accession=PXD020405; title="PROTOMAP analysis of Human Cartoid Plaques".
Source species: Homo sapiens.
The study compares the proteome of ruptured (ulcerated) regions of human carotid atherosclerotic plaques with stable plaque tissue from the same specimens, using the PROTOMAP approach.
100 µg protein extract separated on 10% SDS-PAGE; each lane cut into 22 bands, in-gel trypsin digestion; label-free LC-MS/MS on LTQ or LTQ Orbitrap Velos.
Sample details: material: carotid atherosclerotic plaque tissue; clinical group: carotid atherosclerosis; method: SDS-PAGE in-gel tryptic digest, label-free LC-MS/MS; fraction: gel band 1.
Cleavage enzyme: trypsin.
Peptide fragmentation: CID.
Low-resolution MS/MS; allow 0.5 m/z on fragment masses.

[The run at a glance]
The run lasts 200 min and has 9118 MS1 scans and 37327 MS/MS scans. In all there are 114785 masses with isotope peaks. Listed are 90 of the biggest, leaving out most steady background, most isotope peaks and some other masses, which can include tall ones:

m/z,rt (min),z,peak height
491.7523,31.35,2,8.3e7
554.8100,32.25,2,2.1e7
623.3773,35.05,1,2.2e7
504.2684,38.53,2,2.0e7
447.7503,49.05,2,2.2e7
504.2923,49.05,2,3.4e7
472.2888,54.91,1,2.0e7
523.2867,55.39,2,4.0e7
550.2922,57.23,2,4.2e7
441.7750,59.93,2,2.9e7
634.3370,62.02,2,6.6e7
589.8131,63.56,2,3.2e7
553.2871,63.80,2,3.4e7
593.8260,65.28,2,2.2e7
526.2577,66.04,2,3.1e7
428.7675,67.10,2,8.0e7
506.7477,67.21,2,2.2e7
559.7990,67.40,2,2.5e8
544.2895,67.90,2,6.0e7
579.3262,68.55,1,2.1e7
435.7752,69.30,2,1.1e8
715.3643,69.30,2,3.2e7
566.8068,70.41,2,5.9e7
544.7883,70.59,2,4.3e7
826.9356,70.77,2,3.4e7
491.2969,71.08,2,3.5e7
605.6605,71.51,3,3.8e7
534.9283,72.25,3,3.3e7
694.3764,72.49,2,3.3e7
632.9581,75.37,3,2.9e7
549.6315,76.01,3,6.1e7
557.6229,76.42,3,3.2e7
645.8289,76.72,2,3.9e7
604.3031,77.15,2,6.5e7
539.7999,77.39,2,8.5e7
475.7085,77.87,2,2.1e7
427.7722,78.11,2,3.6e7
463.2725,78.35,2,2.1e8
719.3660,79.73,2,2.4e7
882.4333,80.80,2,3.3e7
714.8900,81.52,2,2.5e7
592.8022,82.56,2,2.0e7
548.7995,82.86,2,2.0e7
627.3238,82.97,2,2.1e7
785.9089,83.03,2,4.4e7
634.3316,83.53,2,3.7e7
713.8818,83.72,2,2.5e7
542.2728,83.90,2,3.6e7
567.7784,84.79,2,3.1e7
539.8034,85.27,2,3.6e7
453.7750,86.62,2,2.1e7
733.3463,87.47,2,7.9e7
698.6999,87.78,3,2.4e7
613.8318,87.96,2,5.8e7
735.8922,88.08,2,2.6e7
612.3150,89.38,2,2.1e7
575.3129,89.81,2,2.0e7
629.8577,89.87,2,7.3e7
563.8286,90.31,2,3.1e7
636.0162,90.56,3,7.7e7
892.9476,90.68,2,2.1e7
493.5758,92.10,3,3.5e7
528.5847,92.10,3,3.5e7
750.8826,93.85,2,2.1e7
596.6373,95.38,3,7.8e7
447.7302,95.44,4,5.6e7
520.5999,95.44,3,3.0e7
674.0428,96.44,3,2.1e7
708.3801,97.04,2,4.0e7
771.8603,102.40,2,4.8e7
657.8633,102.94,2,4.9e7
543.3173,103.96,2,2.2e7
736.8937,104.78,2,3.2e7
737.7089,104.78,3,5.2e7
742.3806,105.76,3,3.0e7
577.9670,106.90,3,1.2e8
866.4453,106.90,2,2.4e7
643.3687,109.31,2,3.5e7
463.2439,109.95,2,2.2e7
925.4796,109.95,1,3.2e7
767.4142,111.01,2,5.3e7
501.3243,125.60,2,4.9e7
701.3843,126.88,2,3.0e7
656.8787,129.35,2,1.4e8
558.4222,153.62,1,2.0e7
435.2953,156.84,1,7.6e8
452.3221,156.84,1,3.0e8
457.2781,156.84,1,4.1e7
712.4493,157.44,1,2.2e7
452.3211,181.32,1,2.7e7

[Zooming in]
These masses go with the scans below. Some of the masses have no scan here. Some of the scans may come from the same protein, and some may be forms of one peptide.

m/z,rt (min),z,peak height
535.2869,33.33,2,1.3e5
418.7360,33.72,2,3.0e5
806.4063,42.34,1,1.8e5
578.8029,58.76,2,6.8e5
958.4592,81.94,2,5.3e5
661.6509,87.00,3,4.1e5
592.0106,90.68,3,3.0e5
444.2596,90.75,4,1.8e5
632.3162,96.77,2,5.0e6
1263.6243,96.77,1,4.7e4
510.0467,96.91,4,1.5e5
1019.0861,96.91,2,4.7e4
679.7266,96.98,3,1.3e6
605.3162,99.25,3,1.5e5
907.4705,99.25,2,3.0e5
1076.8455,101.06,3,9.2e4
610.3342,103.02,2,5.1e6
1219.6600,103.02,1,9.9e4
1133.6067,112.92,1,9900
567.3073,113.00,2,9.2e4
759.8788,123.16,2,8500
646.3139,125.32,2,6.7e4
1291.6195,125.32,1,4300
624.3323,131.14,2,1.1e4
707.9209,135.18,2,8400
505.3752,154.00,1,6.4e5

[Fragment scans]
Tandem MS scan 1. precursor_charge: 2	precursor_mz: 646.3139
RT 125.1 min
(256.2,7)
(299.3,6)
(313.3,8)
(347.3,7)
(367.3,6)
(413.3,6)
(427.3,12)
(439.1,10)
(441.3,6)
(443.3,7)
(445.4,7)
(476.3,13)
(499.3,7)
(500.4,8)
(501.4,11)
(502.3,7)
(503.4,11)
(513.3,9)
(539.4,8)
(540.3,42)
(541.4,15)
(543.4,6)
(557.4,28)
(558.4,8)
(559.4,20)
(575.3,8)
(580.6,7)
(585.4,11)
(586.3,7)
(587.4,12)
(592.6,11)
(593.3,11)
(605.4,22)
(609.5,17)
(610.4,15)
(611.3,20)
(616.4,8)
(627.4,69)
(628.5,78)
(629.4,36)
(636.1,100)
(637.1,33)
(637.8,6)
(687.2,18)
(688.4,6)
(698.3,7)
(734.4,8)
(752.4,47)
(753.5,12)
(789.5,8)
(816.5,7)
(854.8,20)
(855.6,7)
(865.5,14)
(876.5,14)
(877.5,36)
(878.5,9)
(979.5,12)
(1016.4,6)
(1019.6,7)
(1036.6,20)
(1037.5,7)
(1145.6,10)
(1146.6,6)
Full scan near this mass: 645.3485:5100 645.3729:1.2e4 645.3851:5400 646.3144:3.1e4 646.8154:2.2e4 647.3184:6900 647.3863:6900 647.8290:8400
Hits:
#1 (fo)-NIGNLFEEAEK 0.90
Source protein: Laminin subunit beta-1 (LAMB1, P07942)
Assigned peaks: 347.3 y3 | 476.3 y4 | 605.4 y5 | 752.4 y6 | 865.5 y7 | 979.5 y8 | 1036.6 y9 | 575.3 y10 2+ | 256.2 b2 | 313.3 b3 | 427.3 b4 | 540.3 b5 | 816.5 b7 | 1016.4 b9 | 1145.6 b10 | 587.4 y5-H2O | 734.4 y6-H2O | 1019.6 y9-NH3 | 541.4 b5 M+1 | 753.5 y6 M+1 | 1037.5 y9 M+1 | 1146.6 b10 M+1

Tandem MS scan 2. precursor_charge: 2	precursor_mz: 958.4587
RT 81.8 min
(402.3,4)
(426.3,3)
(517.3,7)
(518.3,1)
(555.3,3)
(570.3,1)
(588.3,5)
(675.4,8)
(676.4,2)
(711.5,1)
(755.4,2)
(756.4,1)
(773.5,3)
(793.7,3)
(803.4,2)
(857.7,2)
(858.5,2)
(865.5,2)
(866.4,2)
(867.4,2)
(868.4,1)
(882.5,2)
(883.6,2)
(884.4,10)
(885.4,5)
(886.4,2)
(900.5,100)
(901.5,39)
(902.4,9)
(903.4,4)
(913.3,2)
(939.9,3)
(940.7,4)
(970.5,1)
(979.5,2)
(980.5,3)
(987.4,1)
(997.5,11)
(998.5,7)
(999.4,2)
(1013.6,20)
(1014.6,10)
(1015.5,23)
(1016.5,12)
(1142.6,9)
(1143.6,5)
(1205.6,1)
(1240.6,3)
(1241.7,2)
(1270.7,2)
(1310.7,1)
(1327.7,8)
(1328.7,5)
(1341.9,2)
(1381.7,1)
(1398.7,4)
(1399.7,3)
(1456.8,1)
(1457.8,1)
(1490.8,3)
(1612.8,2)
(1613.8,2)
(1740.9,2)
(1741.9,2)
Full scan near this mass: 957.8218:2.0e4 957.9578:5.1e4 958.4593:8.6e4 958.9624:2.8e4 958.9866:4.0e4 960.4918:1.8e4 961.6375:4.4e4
Hits:
#1 (pyro)-QEEM(ox)QQKIEQLQQEK 0.95
Source protein: Rho guanine nucleotide exchange factor 33 (ARHGEF33, A8MVX0)
Assigned peaks: 773.5 y6 | 1015.5 y8 | 517.3 b4 | 883.6 b7-H2O | 997.5 b8-NH3 | 1612.8 a13 | 884.4 b7-NH3 or y7-H2O | 518.3 b4 M+1 | 1016.5 y8 M+1

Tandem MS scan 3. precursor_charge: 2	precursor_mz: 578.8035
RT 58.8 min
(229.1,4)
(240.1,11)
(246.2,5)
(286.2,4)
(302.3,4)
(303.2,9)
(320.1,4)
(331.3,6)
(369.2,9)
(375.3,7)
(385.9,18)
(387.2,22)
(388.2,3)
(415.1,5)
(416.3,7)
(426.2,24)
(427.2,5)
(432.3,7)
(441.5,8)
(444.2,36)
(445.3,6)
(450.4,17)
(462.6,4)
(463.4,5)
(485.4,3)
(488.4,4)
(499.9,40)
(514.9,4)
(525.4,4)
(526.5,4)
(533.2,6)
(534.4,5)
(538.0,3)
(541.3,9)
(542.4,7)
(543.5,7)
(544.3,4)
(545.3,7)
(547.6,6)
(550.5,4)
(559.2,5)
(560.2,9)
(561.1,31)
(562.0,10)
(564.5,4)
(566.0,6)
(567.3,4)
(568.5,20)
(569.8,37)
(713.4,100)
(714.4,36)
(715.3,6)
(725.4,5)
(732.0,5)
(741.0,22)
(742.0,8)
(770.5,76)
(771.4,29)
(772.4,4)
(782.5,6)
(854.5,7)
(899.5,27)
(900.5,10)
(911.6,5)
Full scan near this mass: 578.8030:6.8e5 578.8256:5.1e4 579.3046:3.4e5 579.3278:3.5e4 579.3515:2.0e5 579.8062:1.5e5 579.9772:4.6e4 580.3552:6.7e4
Hits:
#1 EQWPERRR 0.95
Source protein: Rap guanine nucleotide exchange factor 3 (RAPGEF3, O95398)
Assigned peaks: 331.3 y2 | 713.4 y5 | 899.5 y6 | 450.4 y6 2+ | 444.2 b3 | 541.3 b4 | 441.5 y6-H2O 2+ | 240.1 b2-H2O | 426.2 b3-H2O | 416.3 a3 | 569.8 p-H2O 2+ | 445.3 b3 M+1 | 714.4 y5 M+1 | 900.5 y6 M+1

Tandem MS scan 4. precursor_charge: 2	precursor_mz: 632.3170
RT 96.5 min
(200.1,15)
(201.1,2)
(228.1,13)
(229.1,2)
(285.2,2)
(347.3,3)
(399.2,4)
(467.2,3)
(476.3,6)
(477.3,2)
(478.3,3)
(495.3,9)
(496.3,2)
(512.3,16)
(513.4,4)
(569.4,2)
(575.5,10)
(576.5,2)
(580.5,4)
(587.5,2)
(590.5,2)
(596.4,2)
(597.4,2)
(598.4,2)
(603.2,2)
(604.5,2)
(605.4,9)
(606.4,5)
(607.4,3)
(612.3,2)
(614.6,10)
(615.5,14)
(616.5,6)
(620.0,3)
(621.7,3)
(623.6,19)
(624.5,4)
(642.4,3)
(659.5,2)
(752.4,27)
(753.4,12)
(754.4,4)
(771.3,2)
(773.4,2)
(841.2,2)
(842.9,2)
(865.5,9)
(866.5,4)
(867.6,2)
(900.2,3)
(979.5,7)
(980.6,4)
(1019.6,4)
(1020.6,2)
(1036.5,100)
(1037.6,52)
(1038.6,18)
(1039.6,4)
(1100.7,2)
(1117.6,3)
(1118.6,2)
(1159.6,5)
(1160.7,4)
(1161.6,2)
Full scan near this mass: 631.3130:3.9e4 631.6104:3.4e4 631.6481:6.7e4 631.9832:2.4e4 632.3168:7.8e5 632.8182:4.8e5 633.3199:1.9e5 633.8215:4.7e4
Compared with scan 1, the neutral mass is about 27.99 Da lighter. Recurring here: that scan's y3, y4, y5, y6, y7, y8, y9 and y10 2+. Moved by the same mass: that scan's b2 to 228.1, b3 to 285.2, b4 to 399.2, b5 to 512.3, b10 to 1117.6.
Hits:
#1 NIGNLFEEAEK 0.99
Source protein: Laminin subunit beta-1 (LAMB1, P07942)
Assigned peaks: 347.3 y3 | 476.3 y4 | 605.4 y5 | 752.4 y6 | 865.5 y7 | 979.5 y8 | 1036.5 y9 | 575.5 y10 2+ | 228.1 b2 | 285.2 b3 | 399.2 b4 | 512.3 b5 | 659.5 b6 | 1117.6 b10 | 1019.6 y9-NH3 | 495.3 b5-NH3 | 642.4 b6-NH3 | 771.3 b7-NH3 | 200.1 a2 | 623.6 p-H2O 2+ | 477.3 y4 M+1 | 496.3 b5-NH3 M+1 | 513.4 b5 M+1 | 753.4 y6 M+1 | 866.5 y7 M+1 | 980.6 y8 M+1 | 1020.6 y9-NH3 M+1 | 1037.6 y9 M+1 | 1118.6 b10 M+1

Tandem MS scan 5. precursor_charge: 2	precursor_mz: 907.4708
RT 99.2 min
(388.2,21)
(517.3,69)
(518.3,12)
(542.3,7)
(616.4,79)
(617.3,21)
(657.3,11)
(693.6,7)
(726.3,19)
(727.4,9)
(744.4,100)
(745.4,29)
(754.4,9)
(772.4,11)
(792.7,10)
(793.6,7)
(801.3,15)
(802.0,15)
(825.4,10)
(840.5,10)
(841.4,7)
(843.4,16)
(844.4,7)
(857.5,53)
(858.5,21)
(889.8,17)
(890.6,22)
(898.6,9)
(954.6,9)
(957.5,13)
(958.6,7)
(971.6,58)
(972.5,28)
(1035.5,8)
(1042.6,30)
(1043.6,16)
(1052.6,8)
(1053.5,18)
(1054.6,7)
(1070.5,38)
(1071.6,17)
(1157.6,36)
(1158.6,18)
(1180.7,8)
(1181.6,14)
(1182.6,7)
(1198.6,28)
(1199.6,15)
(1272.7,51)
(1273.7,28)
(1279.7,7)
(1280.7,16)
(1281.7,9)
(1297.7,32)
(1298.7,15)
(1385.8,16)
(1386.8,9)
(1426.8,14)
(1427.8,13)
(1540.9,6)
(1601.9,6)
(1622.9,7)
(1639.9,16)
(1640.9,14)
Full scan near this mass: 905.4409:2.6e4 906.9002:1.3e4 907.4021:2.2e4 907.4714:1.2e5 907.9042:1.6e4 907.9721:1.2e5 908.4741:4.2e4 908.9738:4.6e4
Hits:
#1 LVSELDDANLQVENVR 0.99
Source protein: Utrophin (UTRN, P46939)
Assigned peaks: 388.2 y3 | 517.3 y4 | 616.4 y5 | 744.4 y6 | 857.5 y7 | 971.6 y8 | 1042.6 y9 | 1157.6 y10 | 1272.7 y11 | 1385.8 y12 | 693.6 y12 2+ | 1601.9 y14 | 801.3 y14 2+ | 542.3 b5 | 657.3 b6 | 772.4 b7 | 843.4 b8 | 957.5 b9 | 1070.5 b10 | 1198.6 b11 | 1297.7 b12 | 1426.8 b13 | 1540.9 b14 | 1639.9 b15 | 726.3 y6-H2O | 840.5 y7-NH3 | 954.6 y8-NH3 | 754.4 b7-H2O | 825.4 b8-H2O | 1052.6 b10-H2O | 1053.5 b10-NH3 | 1180.7 b11-H2O | 1181.6 b11-NH3 | 1279.7 b12-H2O | 1280.7 b12-NH3 | 1622.9 b15-NH3 | 898.6 p-H2O 2+ | 518.3 y4 M+1 | 617.3 y5 M+1 | 745.4 y6 M+1 | 841.4 y7-NH3 M+1 | 844.4 b8 M+1 | 858.5 y7 M+1 | 958.6 b9 M+1 | 972.5 y8 M+1 | 1043.6 y9 M+1 | 1054.6 b10-NH3 M+1 | 1071.6 b10 M+1 | 1158.6 y10 M+1 | 1182.6 b11-NH3 M+1 | 1199.6 b11 M+1 | 1273.7 y11 M+1 | 1281.7 b12-NH3 M+1 | 1298.7 b12 M+1 | 1386.8 y12 M+1 | 1427.8 b13 M+1 | 1640.9 b15 M+1

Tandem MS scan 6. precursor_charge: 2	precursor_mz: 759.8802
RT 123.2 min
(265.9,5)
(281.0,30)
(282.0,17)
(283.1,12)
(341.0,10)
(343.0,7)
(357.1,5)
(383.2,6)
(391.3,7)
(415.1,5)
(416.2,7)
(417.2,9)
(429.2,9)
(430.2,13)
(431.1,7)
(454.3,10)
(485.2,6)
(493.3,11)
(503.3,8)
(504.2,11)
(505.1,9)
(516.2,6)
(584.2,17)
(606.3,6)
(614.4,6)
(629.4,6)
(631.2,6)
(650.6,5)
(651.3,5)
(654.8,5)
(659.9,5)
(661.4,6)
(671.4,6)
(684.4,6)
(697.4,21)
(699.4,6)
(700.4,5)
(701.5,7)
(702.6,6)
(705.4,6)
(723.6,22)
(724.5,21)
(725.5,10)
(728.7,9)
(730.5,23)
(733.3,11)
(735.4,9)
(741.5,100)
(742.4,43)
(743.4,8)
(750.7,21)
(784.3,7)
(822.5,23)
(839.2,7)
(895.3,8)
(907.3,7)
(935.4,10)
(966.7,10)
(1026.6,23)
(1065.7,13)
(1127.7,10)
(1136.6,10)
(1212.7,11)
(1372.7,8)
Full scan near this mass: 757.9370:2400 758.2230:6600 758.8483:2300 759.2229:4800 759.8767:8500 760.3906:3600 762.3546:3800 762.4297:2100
Hits:
#1 (fo)-LQSQVISELDAC(cam)K 0.90
Source protein: EMILIN-2 (EMILIN2, Q9BXX0)
Assigned peaks: 493.3 y4 | 606.3 y5 | 735.4 y6 | 822.5 y7 | 935.4 y8 | 357.1 b3 | 485.2 b4 | 584.2 b5 | 697.4 b6 | 784.3 b7 | 1026.6 b9 | 1212.7 b11 | 1372.7 b12 | 750.7 p-H2O 2+

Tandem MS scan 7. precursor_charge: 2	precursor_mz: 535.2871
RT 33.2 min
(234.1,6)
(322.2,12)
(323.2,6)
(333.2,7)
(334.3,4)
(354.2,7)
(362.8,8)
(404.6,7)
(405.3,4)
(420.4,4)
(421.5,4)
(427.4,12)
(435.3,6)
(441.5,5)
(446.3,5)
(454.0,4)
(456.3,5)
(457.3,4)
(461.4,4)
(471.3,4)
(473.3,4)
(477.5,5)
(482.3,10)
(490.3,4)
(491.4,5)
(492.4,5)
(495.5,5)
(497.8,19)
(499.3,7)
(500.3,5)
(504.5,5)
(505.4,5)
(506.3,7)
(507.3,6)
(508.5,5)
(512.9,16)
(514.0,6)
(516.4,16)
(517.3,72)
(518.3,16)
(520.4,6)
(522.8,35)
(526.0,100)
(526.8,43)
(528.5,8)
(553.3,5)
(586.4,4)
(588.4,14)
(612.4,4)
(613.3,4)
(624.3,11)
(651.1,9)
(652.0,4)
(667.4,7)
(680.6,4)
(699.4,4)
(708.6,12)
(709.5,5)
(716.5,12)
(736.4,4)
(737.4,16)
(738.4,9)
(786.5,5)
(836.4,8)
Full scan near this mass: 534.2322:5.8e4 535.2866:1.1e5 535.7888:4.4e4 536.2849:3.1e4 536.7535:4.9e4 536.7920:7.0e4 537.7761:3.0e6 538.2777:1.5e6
Hits:
#1 (fo)-STHQAAIVSK 0.75
#2 S(fo)THQAAIVSK 0.10
#3 other 0.15
These differ only in where the modification sits.
Source protein: Caldesmon (CALD1, Q05682)
Assigned peaks (first sequence): 234.1 y2 | 333.2 y3 | 446.3 y4 | 517.3 y5 | 588.4 y6 | 716.5 y7 | 427.4 y8 2+ | 354.2 b3 | 482.3 b4 | 553.3 b5 | 624.3 b6 | 737.4 b7 | 836.4 b8 | 699.4 y7-NH3 | 526.0 p-H2O 2+ | 518.3 y5 M+1 | 738.4 b7 M+1

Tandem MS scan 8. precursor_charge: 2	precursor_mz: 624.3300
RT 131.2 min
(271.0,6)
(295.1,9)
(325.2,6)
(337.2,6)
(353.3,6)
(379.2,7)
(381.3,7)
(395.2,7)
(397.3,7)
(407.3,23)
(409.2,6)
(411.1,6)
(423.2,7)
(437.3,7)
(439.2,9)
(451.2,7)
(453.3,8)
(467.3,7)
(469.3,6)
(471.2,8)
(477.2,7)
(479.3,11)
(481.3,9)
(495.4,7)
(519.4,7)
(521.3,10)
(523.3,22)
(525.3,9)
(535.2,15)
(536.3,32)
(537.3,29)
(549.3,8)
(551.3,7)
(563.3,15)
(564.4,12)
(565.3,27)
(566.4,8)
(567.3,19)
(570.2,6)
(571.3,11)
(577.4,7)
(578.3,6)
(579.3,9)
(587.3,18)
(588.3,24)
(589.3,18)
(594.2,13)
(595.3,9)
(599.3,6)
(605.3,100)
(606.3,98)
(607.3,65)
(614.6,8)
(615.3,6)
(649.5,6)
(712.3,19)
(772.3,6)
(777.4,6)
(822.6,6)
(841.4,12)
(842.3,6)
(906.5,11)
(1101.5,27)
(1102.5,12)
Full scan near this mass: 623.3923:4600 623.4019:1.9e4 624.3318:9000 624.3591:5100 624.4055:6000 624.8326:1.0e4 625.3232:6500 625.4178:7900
Hits:
#1 (fo)-ELAEQLEFIK 0.85
#2 other 0.15
Source protein: Laminin subunit beta-1 (LAMB1, P07942)
Assigned peaks: 407.3 y3 | 536.3 y4 | 649.5 y5 | 777.4 y6 | 906.5 y7 | 471.2 b4 | 599.3 b5 | 712.3 b6 | 841.4 b7 | 1101.5 b9 | 519.4 y4-NH3 | 453.3 b4-H2O | 571.3 a5 | 615.3 p-H2O 2+ | 842.3 b7 M+1 | 1102.5 b9 M+1

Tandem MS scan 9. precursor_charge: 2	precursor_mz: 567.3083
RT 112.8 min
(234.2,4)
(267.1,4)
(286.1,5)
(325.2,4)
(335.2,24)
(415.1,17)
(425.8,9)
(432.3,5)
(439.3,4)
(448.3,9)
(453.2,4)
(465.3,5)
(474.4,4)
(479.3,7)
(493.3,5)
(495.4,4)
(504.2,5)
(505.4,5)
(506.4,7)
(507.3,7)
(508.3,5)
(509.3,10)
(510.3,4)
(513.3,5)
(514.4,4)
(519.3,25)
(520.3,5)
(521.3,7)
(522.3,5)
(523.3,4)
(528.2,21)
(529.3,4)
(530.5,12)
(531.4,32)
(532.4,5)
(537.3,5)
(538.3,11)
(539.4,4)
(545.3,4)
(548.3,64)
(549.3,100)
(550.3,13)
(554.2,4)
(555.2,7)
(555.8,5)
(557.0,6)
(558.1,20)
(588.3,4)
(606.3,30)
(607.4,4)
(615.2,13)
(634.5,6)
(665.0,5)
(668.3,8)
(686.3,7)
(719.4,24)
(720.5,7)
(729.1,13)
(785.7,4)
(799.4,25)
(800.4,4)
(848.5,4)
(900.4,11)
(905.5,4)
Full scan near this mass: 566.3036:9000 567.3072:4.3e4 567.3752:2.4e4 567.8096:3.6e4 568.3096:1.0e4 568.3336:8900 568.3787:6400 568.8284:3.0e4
Hits:
#1 (fo)-SLGEISALTSK 0.90
Source protein: Vinculin (VCL, P18206)
Assigned peaks: 234.2 y2 | 335.2 y3 | 448.3 y4 | 519.3 y5 | 606.3 y6 | 719.4 y7 | 848.5 y8 | 905.5 y9 | 453.2 y9 2+ | 286.1 b3 | 415.1 b4 | 528.2 b5 | 615.2 b6 | 686.3 b7 | 799.4 b8 | 900.4 b9 | 588.3 y6-H2O | 668.3 b7-H2O | 558.1 p-H2O 2+ | 520.3 y5 M+1 | 529.3 b5 M+1 | 607.4 y6 M+1 | 720.5 y7 M+1 | 800.4 b8 M+1

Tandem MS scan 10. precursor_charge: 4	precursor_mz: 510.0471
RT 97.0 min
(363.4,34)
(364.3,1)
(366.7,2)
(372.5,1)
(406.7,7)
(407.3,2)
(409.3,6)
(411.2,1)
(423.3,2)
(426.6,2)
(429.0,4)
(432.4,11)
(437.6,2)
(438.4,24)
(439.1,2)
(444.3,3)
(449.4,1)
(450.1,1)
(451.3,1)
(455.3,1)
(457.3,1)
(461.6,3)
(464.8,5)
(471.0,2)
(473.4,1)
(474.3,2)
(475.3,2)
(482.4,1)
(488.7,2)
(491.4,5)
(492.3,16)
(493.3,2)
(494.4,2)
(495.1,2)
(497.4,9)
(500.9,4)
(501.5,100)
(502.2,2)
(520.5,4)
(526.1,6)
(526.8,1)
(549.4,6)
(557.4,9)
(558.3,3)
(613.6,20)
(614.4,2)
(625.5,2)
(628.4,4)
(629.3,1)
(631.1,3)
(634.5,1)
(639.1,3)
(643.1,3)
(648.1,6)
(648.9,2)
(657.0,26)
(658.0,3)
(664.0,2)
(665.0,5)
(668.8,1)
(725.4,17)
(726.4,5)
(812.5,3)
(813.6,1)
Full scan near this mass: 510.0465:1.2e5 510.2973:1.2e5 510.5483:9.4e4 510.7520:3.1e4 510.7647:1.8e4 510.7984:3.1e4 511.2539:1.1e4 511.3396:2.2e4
Hits:
#1 KVSEIKDILAQSPAAEPLK 0.99
Source protein: Laminin subunit beta-1 (LAMB1, P07942)
Assigned peaks: 628.4 y6 | 725.4 y7 | 363.4 y7 2+ | 812.5 y8 | 444.3 b4 | 549.4 b10 2+ | 613.6 b11 2+ | 657.0 b12 2+ | 438.4 b12 3+ | 497.4 y10-H2O 2+ | 557.4 y5 or b5 | 629.3 y6 M+1 | 726.4 y7 M+1 | 813.6 y8 M+1

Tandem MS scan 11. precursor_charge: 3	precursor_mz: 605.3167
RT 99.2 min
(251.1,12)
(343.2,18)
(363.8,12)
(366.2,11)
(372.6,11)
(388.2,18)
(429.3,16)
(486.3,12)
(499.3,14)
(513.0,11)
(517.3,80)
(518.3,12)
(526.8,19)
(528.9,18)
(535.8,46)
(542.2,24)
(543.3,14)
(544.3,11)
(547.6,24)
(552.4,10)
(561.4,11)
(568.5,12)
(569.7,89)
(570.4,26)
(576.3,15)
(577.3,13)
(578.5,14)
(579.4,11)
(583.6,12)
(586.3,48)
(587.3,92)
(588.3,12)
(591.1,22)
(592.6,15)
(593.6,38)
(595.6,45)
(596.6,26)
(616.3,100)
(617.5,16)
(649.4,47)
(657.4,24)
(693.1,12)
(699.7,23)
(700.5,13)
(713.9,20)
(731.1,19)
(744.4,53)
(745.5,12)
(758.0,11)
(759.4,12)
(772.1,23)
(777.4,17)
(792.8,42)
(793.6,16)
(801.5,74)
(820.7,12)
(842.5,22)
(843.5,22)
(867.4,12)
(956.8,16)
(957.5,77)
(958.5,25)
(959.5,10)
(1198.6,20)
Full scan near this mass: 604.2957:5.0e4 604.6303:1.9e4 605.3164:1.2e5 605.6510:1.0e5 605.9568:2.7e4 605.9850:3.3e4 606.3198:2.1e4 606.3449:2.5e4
Same neutral mass as scan 5, in a different charge state and at about the same time. Shared peaks include that scan's b6, b9, b11, y3, y4, y5, y6 and y14 2+.
Hits:
#1 LVSELDDANLQVENVR 0.99
Source protein: Utrophin (UTRN, P46939)
Assigned peaks: 388.2 y3 | 517.3 y4 | 616.3 y5 | 744.4 y6 | 486.3 y8 2+ | 758.0 y13 2+ | 801.5 y14 2+ | 542.2 b5 | 657.4 b6 | 957.5 b9 | 535.8 b10 2+ | 1198.6 b11 | 649.4 b12 2+ | 713.9 b13 2+ | 820.7 b15 2+ | 526.8 b10-H2O 2+ | 429.3 b4 or y7 2+ | 518.3 y4 M+1 | 617.5 y5 M+1 | 745.5 y6 M+1 | 958.5 b9 M+1

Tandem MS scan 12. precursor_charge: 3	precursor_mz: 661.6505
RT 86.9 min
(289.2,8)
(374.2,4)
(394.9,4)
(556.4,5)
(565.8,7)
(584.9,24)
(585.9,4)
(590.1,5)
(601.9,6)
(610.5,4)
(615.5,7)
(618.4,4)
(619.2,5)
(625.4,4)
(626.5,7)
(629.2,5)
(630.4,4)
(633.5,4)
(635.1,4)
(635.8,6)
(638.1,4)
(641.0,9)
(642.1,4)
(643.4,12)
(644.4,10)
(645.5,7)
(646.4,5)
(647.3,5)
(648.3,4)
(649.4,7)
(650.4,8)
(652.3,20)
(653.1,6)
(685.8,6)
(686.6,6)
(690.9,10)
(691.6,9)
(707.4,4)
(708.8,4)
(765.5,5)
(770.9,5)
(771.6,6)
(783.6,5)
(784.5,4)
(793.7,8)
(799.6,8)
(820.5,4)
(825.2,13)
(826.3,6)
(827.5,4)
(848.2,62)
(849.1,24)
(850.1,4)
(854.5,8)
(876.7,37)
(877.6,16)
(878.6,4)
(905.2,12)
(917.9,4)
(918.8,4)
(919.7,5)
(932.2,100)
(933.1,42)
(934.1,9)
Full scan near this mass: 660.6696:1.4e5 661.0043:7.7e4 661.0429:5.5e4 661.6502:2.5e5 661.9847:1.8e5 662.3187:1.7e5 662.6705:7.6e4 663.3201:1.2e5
Hits:
#1 C(pam)GGPGC(cam)GGLVTVAHNAWQK 0.90
Source protein: Laminin subunit beta-1 (LAMB1, P07942)
Assigned peaks: 854.5 y7 | 690.9 y13 2+ | 770.9 y14 2+ | 848.2 y16 2+ | 876.7 y17 2+ | 584.9 y17 3+ | 905.2 y18 2+ | 289.2 b3

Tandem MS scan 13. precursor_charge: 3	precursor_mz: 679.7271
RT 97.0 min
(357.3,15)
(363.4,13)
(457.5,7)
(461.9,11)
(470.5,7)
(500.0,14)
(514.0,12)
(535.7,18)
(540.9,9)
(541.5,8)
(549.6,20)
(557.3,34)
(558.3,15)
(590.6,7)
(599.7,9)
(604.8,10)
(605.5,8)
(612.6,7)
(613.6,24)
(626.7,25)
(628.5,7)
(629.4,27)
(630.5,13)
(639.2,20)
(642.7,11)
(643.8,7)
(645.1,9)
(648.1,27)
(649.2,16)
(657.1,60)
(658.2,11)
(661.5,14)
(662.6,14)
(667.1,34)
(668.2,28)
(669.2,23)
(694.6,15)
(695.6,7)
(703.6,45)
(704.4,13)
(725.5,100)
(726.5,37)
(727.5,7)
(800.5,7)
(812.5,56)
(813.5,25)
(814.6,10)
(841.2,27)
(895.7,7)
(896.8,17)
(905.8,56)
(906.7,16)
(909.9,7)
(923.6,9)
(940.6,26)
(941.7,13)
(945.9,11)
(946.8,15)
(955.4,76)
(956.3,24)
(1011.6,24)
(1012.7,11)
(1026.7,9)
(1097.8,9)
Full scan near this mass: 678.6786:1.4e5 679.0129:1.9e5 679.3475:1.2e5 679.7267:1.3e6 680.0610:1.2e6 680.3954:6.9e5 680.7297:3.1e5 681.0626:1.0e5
Same neutral mass as scan 10, at another charge and at about the same time. The peaks in common include that scan's b10 2+, b11 2+, b12 2+, y6, y7, y7 2+ and y8.
Hits:
#1 KVSEIKDILAQSPAAEPLK 0.99
Source protein: Laminin subunit beta-1 (LAMB1, P07942)
Assigned peaks: 357.3 y3 | 628.5 y6 | 725.5 y7 | 363.4 y7 2+ | 812.5 y8 | 940.6 y9 | 1011.6 y10 | 905.8 y17 2+ | 955.4 y18 2+ | 800.5 b7 | 457.5 b8 2+ | 1026.7 b9 | 514.0 b9 2+ | 1097.8 b10 | 549.6 b10 2+ | 613.6 b11 2+ | 657.1 b12 2+ | 841.2 b16 2+ | 895.7 b8-H2O | 557.3 y5 or b5 | 726.5 y7 M+1 | 813.5 y8 M+1 | 941.7 y9 M+1 | 1012.7 y10 M+1

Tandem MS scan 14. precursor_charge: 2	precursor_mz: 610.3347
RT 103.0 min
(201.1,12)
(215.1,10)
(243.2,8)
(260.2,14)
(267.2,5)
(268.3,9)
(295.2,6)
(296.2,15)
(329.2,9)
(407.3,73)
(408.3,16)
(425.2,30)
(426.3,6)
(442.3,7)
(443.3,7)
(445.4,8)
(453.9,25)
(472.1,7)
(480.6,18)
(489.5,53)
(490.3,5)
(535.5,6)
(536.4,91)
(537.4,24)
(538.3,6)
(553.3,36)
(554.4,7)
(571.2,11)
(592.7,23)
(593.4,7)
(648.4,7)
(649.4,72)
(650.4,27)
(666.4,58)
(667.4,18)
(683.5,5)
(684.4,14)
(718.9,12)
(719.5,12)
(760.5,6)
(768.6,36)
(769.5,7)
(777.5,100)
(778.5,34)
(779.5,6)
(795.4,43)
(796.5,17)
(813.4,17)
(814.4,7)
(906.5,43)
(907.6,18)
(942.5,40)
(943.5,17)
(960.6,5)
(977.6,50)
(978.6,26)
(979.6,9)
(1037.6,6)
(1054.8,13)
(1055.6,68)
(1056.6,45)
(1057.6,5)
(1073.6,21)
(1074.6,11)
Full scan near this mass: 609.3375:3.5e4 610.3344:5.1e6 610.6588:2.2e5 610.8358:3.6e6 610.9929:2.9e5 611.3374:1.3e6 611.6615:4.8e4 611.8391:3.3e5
Compared with scan 8, this peptide measures about 27.99 Da lighter. Shared peaks include scan 8's y3, y4, y5, y6 and y7. Moved by the same mass: that scan's b4 to 443.3, b5 to 571.2, b6 to 684.4, b7 to 813.4, b9 to 1073.6.
Hits:
#1 ELAEQLEFIK 0.99
Source protein: Laminin subunit beta-1 (LAMB1, P07942)
Assigned peaks: 260.2 y2 | 407.3 y3 | 536.4 y4 | 649.4 y5 | 777.5 y6 | 906.5 y7 | 453.9 y7 2+ | 977.6 y8 | 489.5 y8 2+ | 243.2 b2 | 443.3 b4 | 571.2 b5 | 684.4 b6 | 813.4 b7 | 1073.6 b9 | 760.5 y6-NH3 | 296.2 b3-H2O | 425.2 b4-H2O | 553.3 b5-H2O | 666.4 b6-H2O | 942.5 b8-H2O | 1055.6 b9-H2O | 215.1 a2 | 408.3 y3 M+1 | 426.3 b4-H2O M+1 | 537.4 y4 M+1 | 650.4 y5 M+1 | 667.4 b6-H2O M+1 | 778.5 y6 M+1 | 814.4 b7 M+1 | 907.6 y7 M+1 | 978.6 y8 M+1 | 1056.6 b9-H2O M+1 | 1074.6 b9 M+1

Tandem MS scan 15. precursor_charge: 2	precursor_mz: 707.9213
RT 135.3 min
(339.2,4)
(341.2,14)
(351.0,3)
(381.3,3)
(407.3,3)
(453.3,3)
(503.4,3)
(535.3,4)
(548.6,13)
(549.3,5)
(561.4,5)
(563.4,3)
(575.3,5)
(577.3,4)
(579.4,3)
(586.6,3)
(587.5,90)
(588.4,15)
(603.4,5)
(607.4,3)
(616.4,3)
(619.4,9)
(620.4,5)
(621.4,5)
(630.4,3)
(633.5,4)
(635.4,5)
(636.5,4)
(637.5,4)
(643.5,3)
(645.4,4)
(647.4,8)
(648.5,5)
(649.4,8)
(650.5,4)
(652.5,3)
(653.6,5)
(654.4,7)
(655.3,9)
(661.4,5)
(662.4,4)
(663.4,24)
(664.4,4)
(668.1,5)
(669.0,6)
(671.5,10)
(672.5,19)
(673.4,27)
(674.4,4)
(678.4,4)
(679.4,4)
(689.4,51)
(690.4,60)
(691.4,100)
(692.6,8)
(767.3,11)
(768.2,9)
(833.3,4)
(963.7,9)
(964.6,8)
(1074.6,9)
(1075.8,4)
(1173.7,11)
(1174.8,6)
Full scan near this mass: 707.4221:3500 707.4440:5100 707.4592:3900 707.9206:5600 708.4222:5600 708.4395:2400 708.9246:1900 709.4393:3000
Hits:
#1 (fo)-NVPLPVIAELPPK 0.85
#2 other 0.15
Source protein: Immunoglobulin heavy constant mu (IGHM, P01871) (or a close relative)
Assigned peaks: 341.2 y3 | 654.4 y6 | 963.7 y9 | 1173.7 y11 | 587.5 y11 2+ | 339.2 b3 | 549.3 b5 | 1074.6 b10 | 630.4 b6-H2O | 1075.8 b10 M+1 | 1174.8 y11 M+1

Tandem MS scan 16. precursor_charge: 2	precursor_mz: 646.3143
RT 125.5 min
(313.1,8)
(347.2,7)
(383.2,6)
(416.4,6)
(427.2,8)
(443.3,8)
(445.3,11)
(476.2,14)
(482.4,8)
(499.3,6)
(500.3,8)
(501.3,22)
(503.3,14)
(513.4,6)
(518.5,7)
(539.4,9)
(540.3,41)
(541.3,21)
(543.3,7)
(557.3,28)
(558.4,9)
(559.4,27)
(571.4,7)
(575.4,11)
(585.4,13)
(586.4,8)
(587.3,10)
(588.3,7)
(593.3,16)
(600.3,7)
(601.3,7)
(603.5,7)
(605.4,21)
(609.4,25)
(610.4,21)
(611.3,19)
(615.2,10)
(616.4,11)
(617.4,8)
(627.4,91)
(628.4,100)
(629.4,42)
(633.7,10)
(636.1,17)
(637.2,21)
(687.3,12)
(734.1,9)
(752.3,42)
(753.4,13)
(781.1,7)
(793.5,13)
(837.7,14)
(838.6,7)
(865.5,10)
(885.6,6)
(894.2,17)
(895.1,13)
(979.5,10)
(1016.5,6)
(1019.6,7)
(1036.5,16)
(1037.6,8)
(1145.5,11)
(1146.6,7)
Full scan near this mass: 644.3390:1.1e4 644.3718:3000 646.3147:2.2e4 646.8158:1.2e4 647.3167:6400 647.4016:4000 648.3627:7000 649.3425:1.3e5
The same precursor as scan 1 and at about the same time. Recurring here: that scan's y3, y4, y5, y6, y7, y8, y9 and y10 2+.
Hits:
#1 (fo)-NIGNLFEEAEK 0.90
Source protein: Laminin subunit beta-1 (LAMB1, P07942)
Assigned peaks: 347.2 y3 | 476.2 y4 | 605.4 y5 | 752.3 y6 | 865.5 y7 | 979.5 y8 | 1036.5 y9 | 575.4 y10 2+ | 313.1 b3 | 427.2 b4 | 540.3 b5 | 687.3 b6 | 1016.5 b9 | 1145.5 b10 | 1019.6 y9-NH3 | 637.2 p-H2O 2+ | 753.4 y6 M+1 | 1037.6 y9 M+1 | 1146.6 b10 M+1

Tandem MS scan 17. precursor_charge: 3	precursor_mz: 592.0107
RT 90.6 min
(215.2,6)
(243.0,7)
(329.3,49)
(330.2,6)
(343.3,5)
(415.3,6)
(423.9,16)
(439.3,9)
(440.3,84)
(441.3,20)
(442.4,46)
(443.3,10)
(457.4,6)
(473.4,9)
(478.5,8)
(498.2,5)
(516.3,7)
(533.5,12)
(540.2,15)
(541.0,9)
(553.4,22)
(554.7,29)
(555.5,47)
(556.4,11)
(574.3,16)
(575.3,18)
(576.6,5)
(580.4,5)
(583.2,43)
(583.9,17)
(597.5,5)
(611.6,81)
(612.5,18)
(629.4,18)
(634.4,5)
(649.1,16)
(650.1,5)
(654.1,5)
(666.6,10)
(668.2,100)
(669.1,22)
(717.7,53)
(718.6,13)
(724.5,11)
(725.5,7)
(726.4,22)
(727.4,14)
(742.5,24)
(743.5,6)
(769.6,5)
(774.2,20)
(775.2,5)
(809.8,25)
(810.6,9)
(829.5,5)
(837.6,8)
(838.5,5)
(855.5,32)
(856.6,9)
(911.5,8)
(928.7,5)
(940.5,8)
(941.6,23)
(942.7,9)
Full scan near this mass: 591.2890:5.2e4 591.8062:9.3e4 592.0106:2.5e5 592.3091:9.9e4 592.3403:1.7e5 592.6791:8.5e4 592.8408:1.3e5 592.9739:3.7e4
Hits:
#1 GVALHRPDVYLLPPAR 0.99
Source protein: Immunoglobulin heavy constant mu (IGHM, P01871) (or a close relative)
Assigned peaks: 343.3 y3 | 440.3 y4 | 553.4 y5 | 666.6 y6 | 829.5 y7 | 928.7 y8 | 649.1 y11 2+ | 717.7 y12 2+ | 774.2 y13 2+ | 809.8 y14 2+ | 540.2 y14 3+ | 478.5 b5 | 634.4 b6 | 423.9 b8 2+ | 473.4 b9 2+ | 554.7 b10 2+ | 611.6 b11 2+ | 668.2 b12 2+ | 441.3 y4 M+1

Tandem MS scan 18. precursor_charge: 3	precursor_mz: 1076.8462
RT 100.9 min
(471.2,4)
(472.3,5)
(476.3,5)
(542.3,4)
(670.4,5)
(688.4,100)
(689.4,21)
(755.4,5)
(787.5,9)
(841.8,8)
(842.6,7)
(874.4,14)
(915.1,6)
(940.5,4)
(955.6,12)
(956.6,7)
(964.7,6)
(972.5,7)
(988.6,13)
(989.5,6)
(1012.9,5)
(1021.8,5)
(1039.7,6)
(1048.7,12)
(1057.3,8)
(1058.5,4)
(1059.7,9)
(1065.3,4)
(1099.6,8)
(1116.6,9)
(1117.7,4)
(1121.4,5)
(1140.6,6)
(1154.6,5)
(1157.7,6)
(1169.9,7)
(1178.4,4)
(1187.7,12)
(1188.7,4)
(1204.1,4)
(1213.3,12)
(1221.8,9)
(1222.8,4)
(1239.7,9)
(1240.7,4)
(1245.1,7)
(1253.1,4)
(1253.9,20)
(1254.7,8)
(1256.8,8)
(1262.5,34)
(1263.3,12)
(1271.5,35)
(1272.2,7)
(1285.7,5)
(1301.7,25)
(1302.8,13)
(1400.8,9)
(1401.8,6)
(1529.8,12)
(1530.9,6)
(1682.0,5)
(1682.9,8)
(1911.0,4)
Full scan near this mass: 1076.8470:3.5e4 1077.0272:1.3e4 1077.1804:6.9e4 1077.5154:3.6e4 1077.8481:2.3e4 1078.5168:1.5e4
Hits:
#1 QKQEEESLGQVTDQVEVNAQNSVPDEEAK 0.90
Source protein: Caldesmon (CALD1, Q05682)
Assigned peaks: 476.3 y4 | 688.4 y6 | 787.5 y7 | 874.4 y8 | 988.6 y9 | 1116.6 y10 | 1187.7 y11 | 1301.7 y12 | 1400.8 y13 | 1529.8 y14 | 972.5 b8 | 1157.7 b10 | 1256.8 b11 | 915.1 b16 2+ | 964.7 b17 2+ | 1021.8 b18 2+ | 1057.3 b19 2+ | 1121.4 b20 2+ | 1178.4 b21 2+ | 1221.8 b22 2+ | 1271.5 b23 2+ | 670.4 y6-H2O | 1099.6 y10-NH3 | 755.4 b6-NH3 | 1140.6 b10-NH3 | 1239.7 b11-NH3 | 1682.9 b15-NH3 | 841.8 b15-H2O 2+ | 1911.0 b17-NH3 | 1262.5 b23-H2O 2+ | 955.6 b17-H2O 2+ or b8-NH3 | 689.4 y6 M+1 | 989.5 y9 M+1 | 1117.7 y10 M+1 | 1188.7 y11 M+1 | 1240.7 b11-NH3 M+1 | 1302.8 y12 M+1 | 1401.8 y13 M+1 | 1530.9 y14 M+1

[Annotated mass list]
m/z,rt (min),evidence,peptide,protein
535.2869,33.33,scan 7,(fo)-STHQAAIVSK (site uncertain),CALD1
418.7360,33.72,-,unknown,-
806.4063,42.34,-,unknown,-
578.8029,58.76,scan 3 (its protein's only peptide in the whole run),EQWPERRR,RAPGEF3 (rests on one peptide)
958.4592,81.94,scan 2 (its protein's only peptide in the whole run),(pyro)-QEEM(ox)QQKIEQLQQEK,ARHGEF33 (rests on one peptide)
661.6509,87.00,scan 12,C(pam)GGPGC(cam)GGLVTVAHNAWQK,LAMB1
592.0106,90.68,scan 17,GVALHRPDVYLLPPAR,IGHM (or a close relative)
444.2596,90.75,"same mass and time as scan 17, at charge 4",GVALHRPDVYLLPPAR,IGHM (or a close relative)
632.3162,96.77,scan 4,NIGNLFEEAEK,LAMB1
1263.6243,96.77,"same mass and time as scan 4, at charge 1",NIGNLFEEAEK,LAMB1
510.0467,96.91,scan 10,KVSEIKDILAQSPAAEPLK,LAMB1
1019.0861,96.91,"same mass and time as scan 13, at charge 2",KVSEIKDILAQSPAAEPLK,LAMB1
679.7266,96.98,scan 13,KVSEIKDILAQSPAAEPLK,LAMB1
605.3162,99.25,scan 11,LVSELDDANLQVENVR,UTRN
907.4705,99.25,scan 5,LVSELDDANLQVENVR,UTRN
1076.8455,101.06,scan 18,QKQEEESLGQVTDQVEVNAQNSVPDEEAK,CALD1
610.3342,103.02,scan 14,ELAEQLEFIK,LAMB1
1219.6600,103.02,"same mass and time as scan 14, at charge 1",ELAEQLEFIK,LAMB1
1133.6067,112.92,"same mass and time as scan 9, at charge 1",(fo)-SLGEISALTSK,VCL
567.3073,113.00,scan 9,(fo)-SLGEISALTSK,VCL
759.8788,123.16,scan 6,(fo)-LQSQVISELDAC(cam)K,EMILIN2
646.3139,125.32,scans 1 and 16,(fo)-NIGNLFEEAEK,LAMB1
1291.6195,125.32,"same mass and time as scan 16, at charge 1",(fo)-NIGNLFEEAEK,LAMB1
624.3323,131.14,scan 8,(fo)-ELAEQLEFIK,LAMB1
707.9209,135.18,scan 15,(fo)-NVPLPVIAELPPK,IGHM (or a close relative)
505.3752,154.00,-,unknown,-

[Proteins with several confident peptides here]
- Scans 1, 4, 8, 10, 12, 13, 14 and 16: 4 peptides of Laminin subunit beta-1 (LAMB1, P07942). These scans cover residues 1226-1255, 1301-1310 and 1425-1443 of its 1786 residues.
- Scans 7 and 18: 2 peptides of Caldesmon (CALD1, Q05682). These scans cover residues 52-80 and 665-674 of its 793 residues.
- Scans 15 and 17: 2 peptides of Immunoglobulin heavy constant mu (IGHM, P01871). These scans cover residues 100-112 and 323-338 of its 474 residues. Each could also come from a close relative.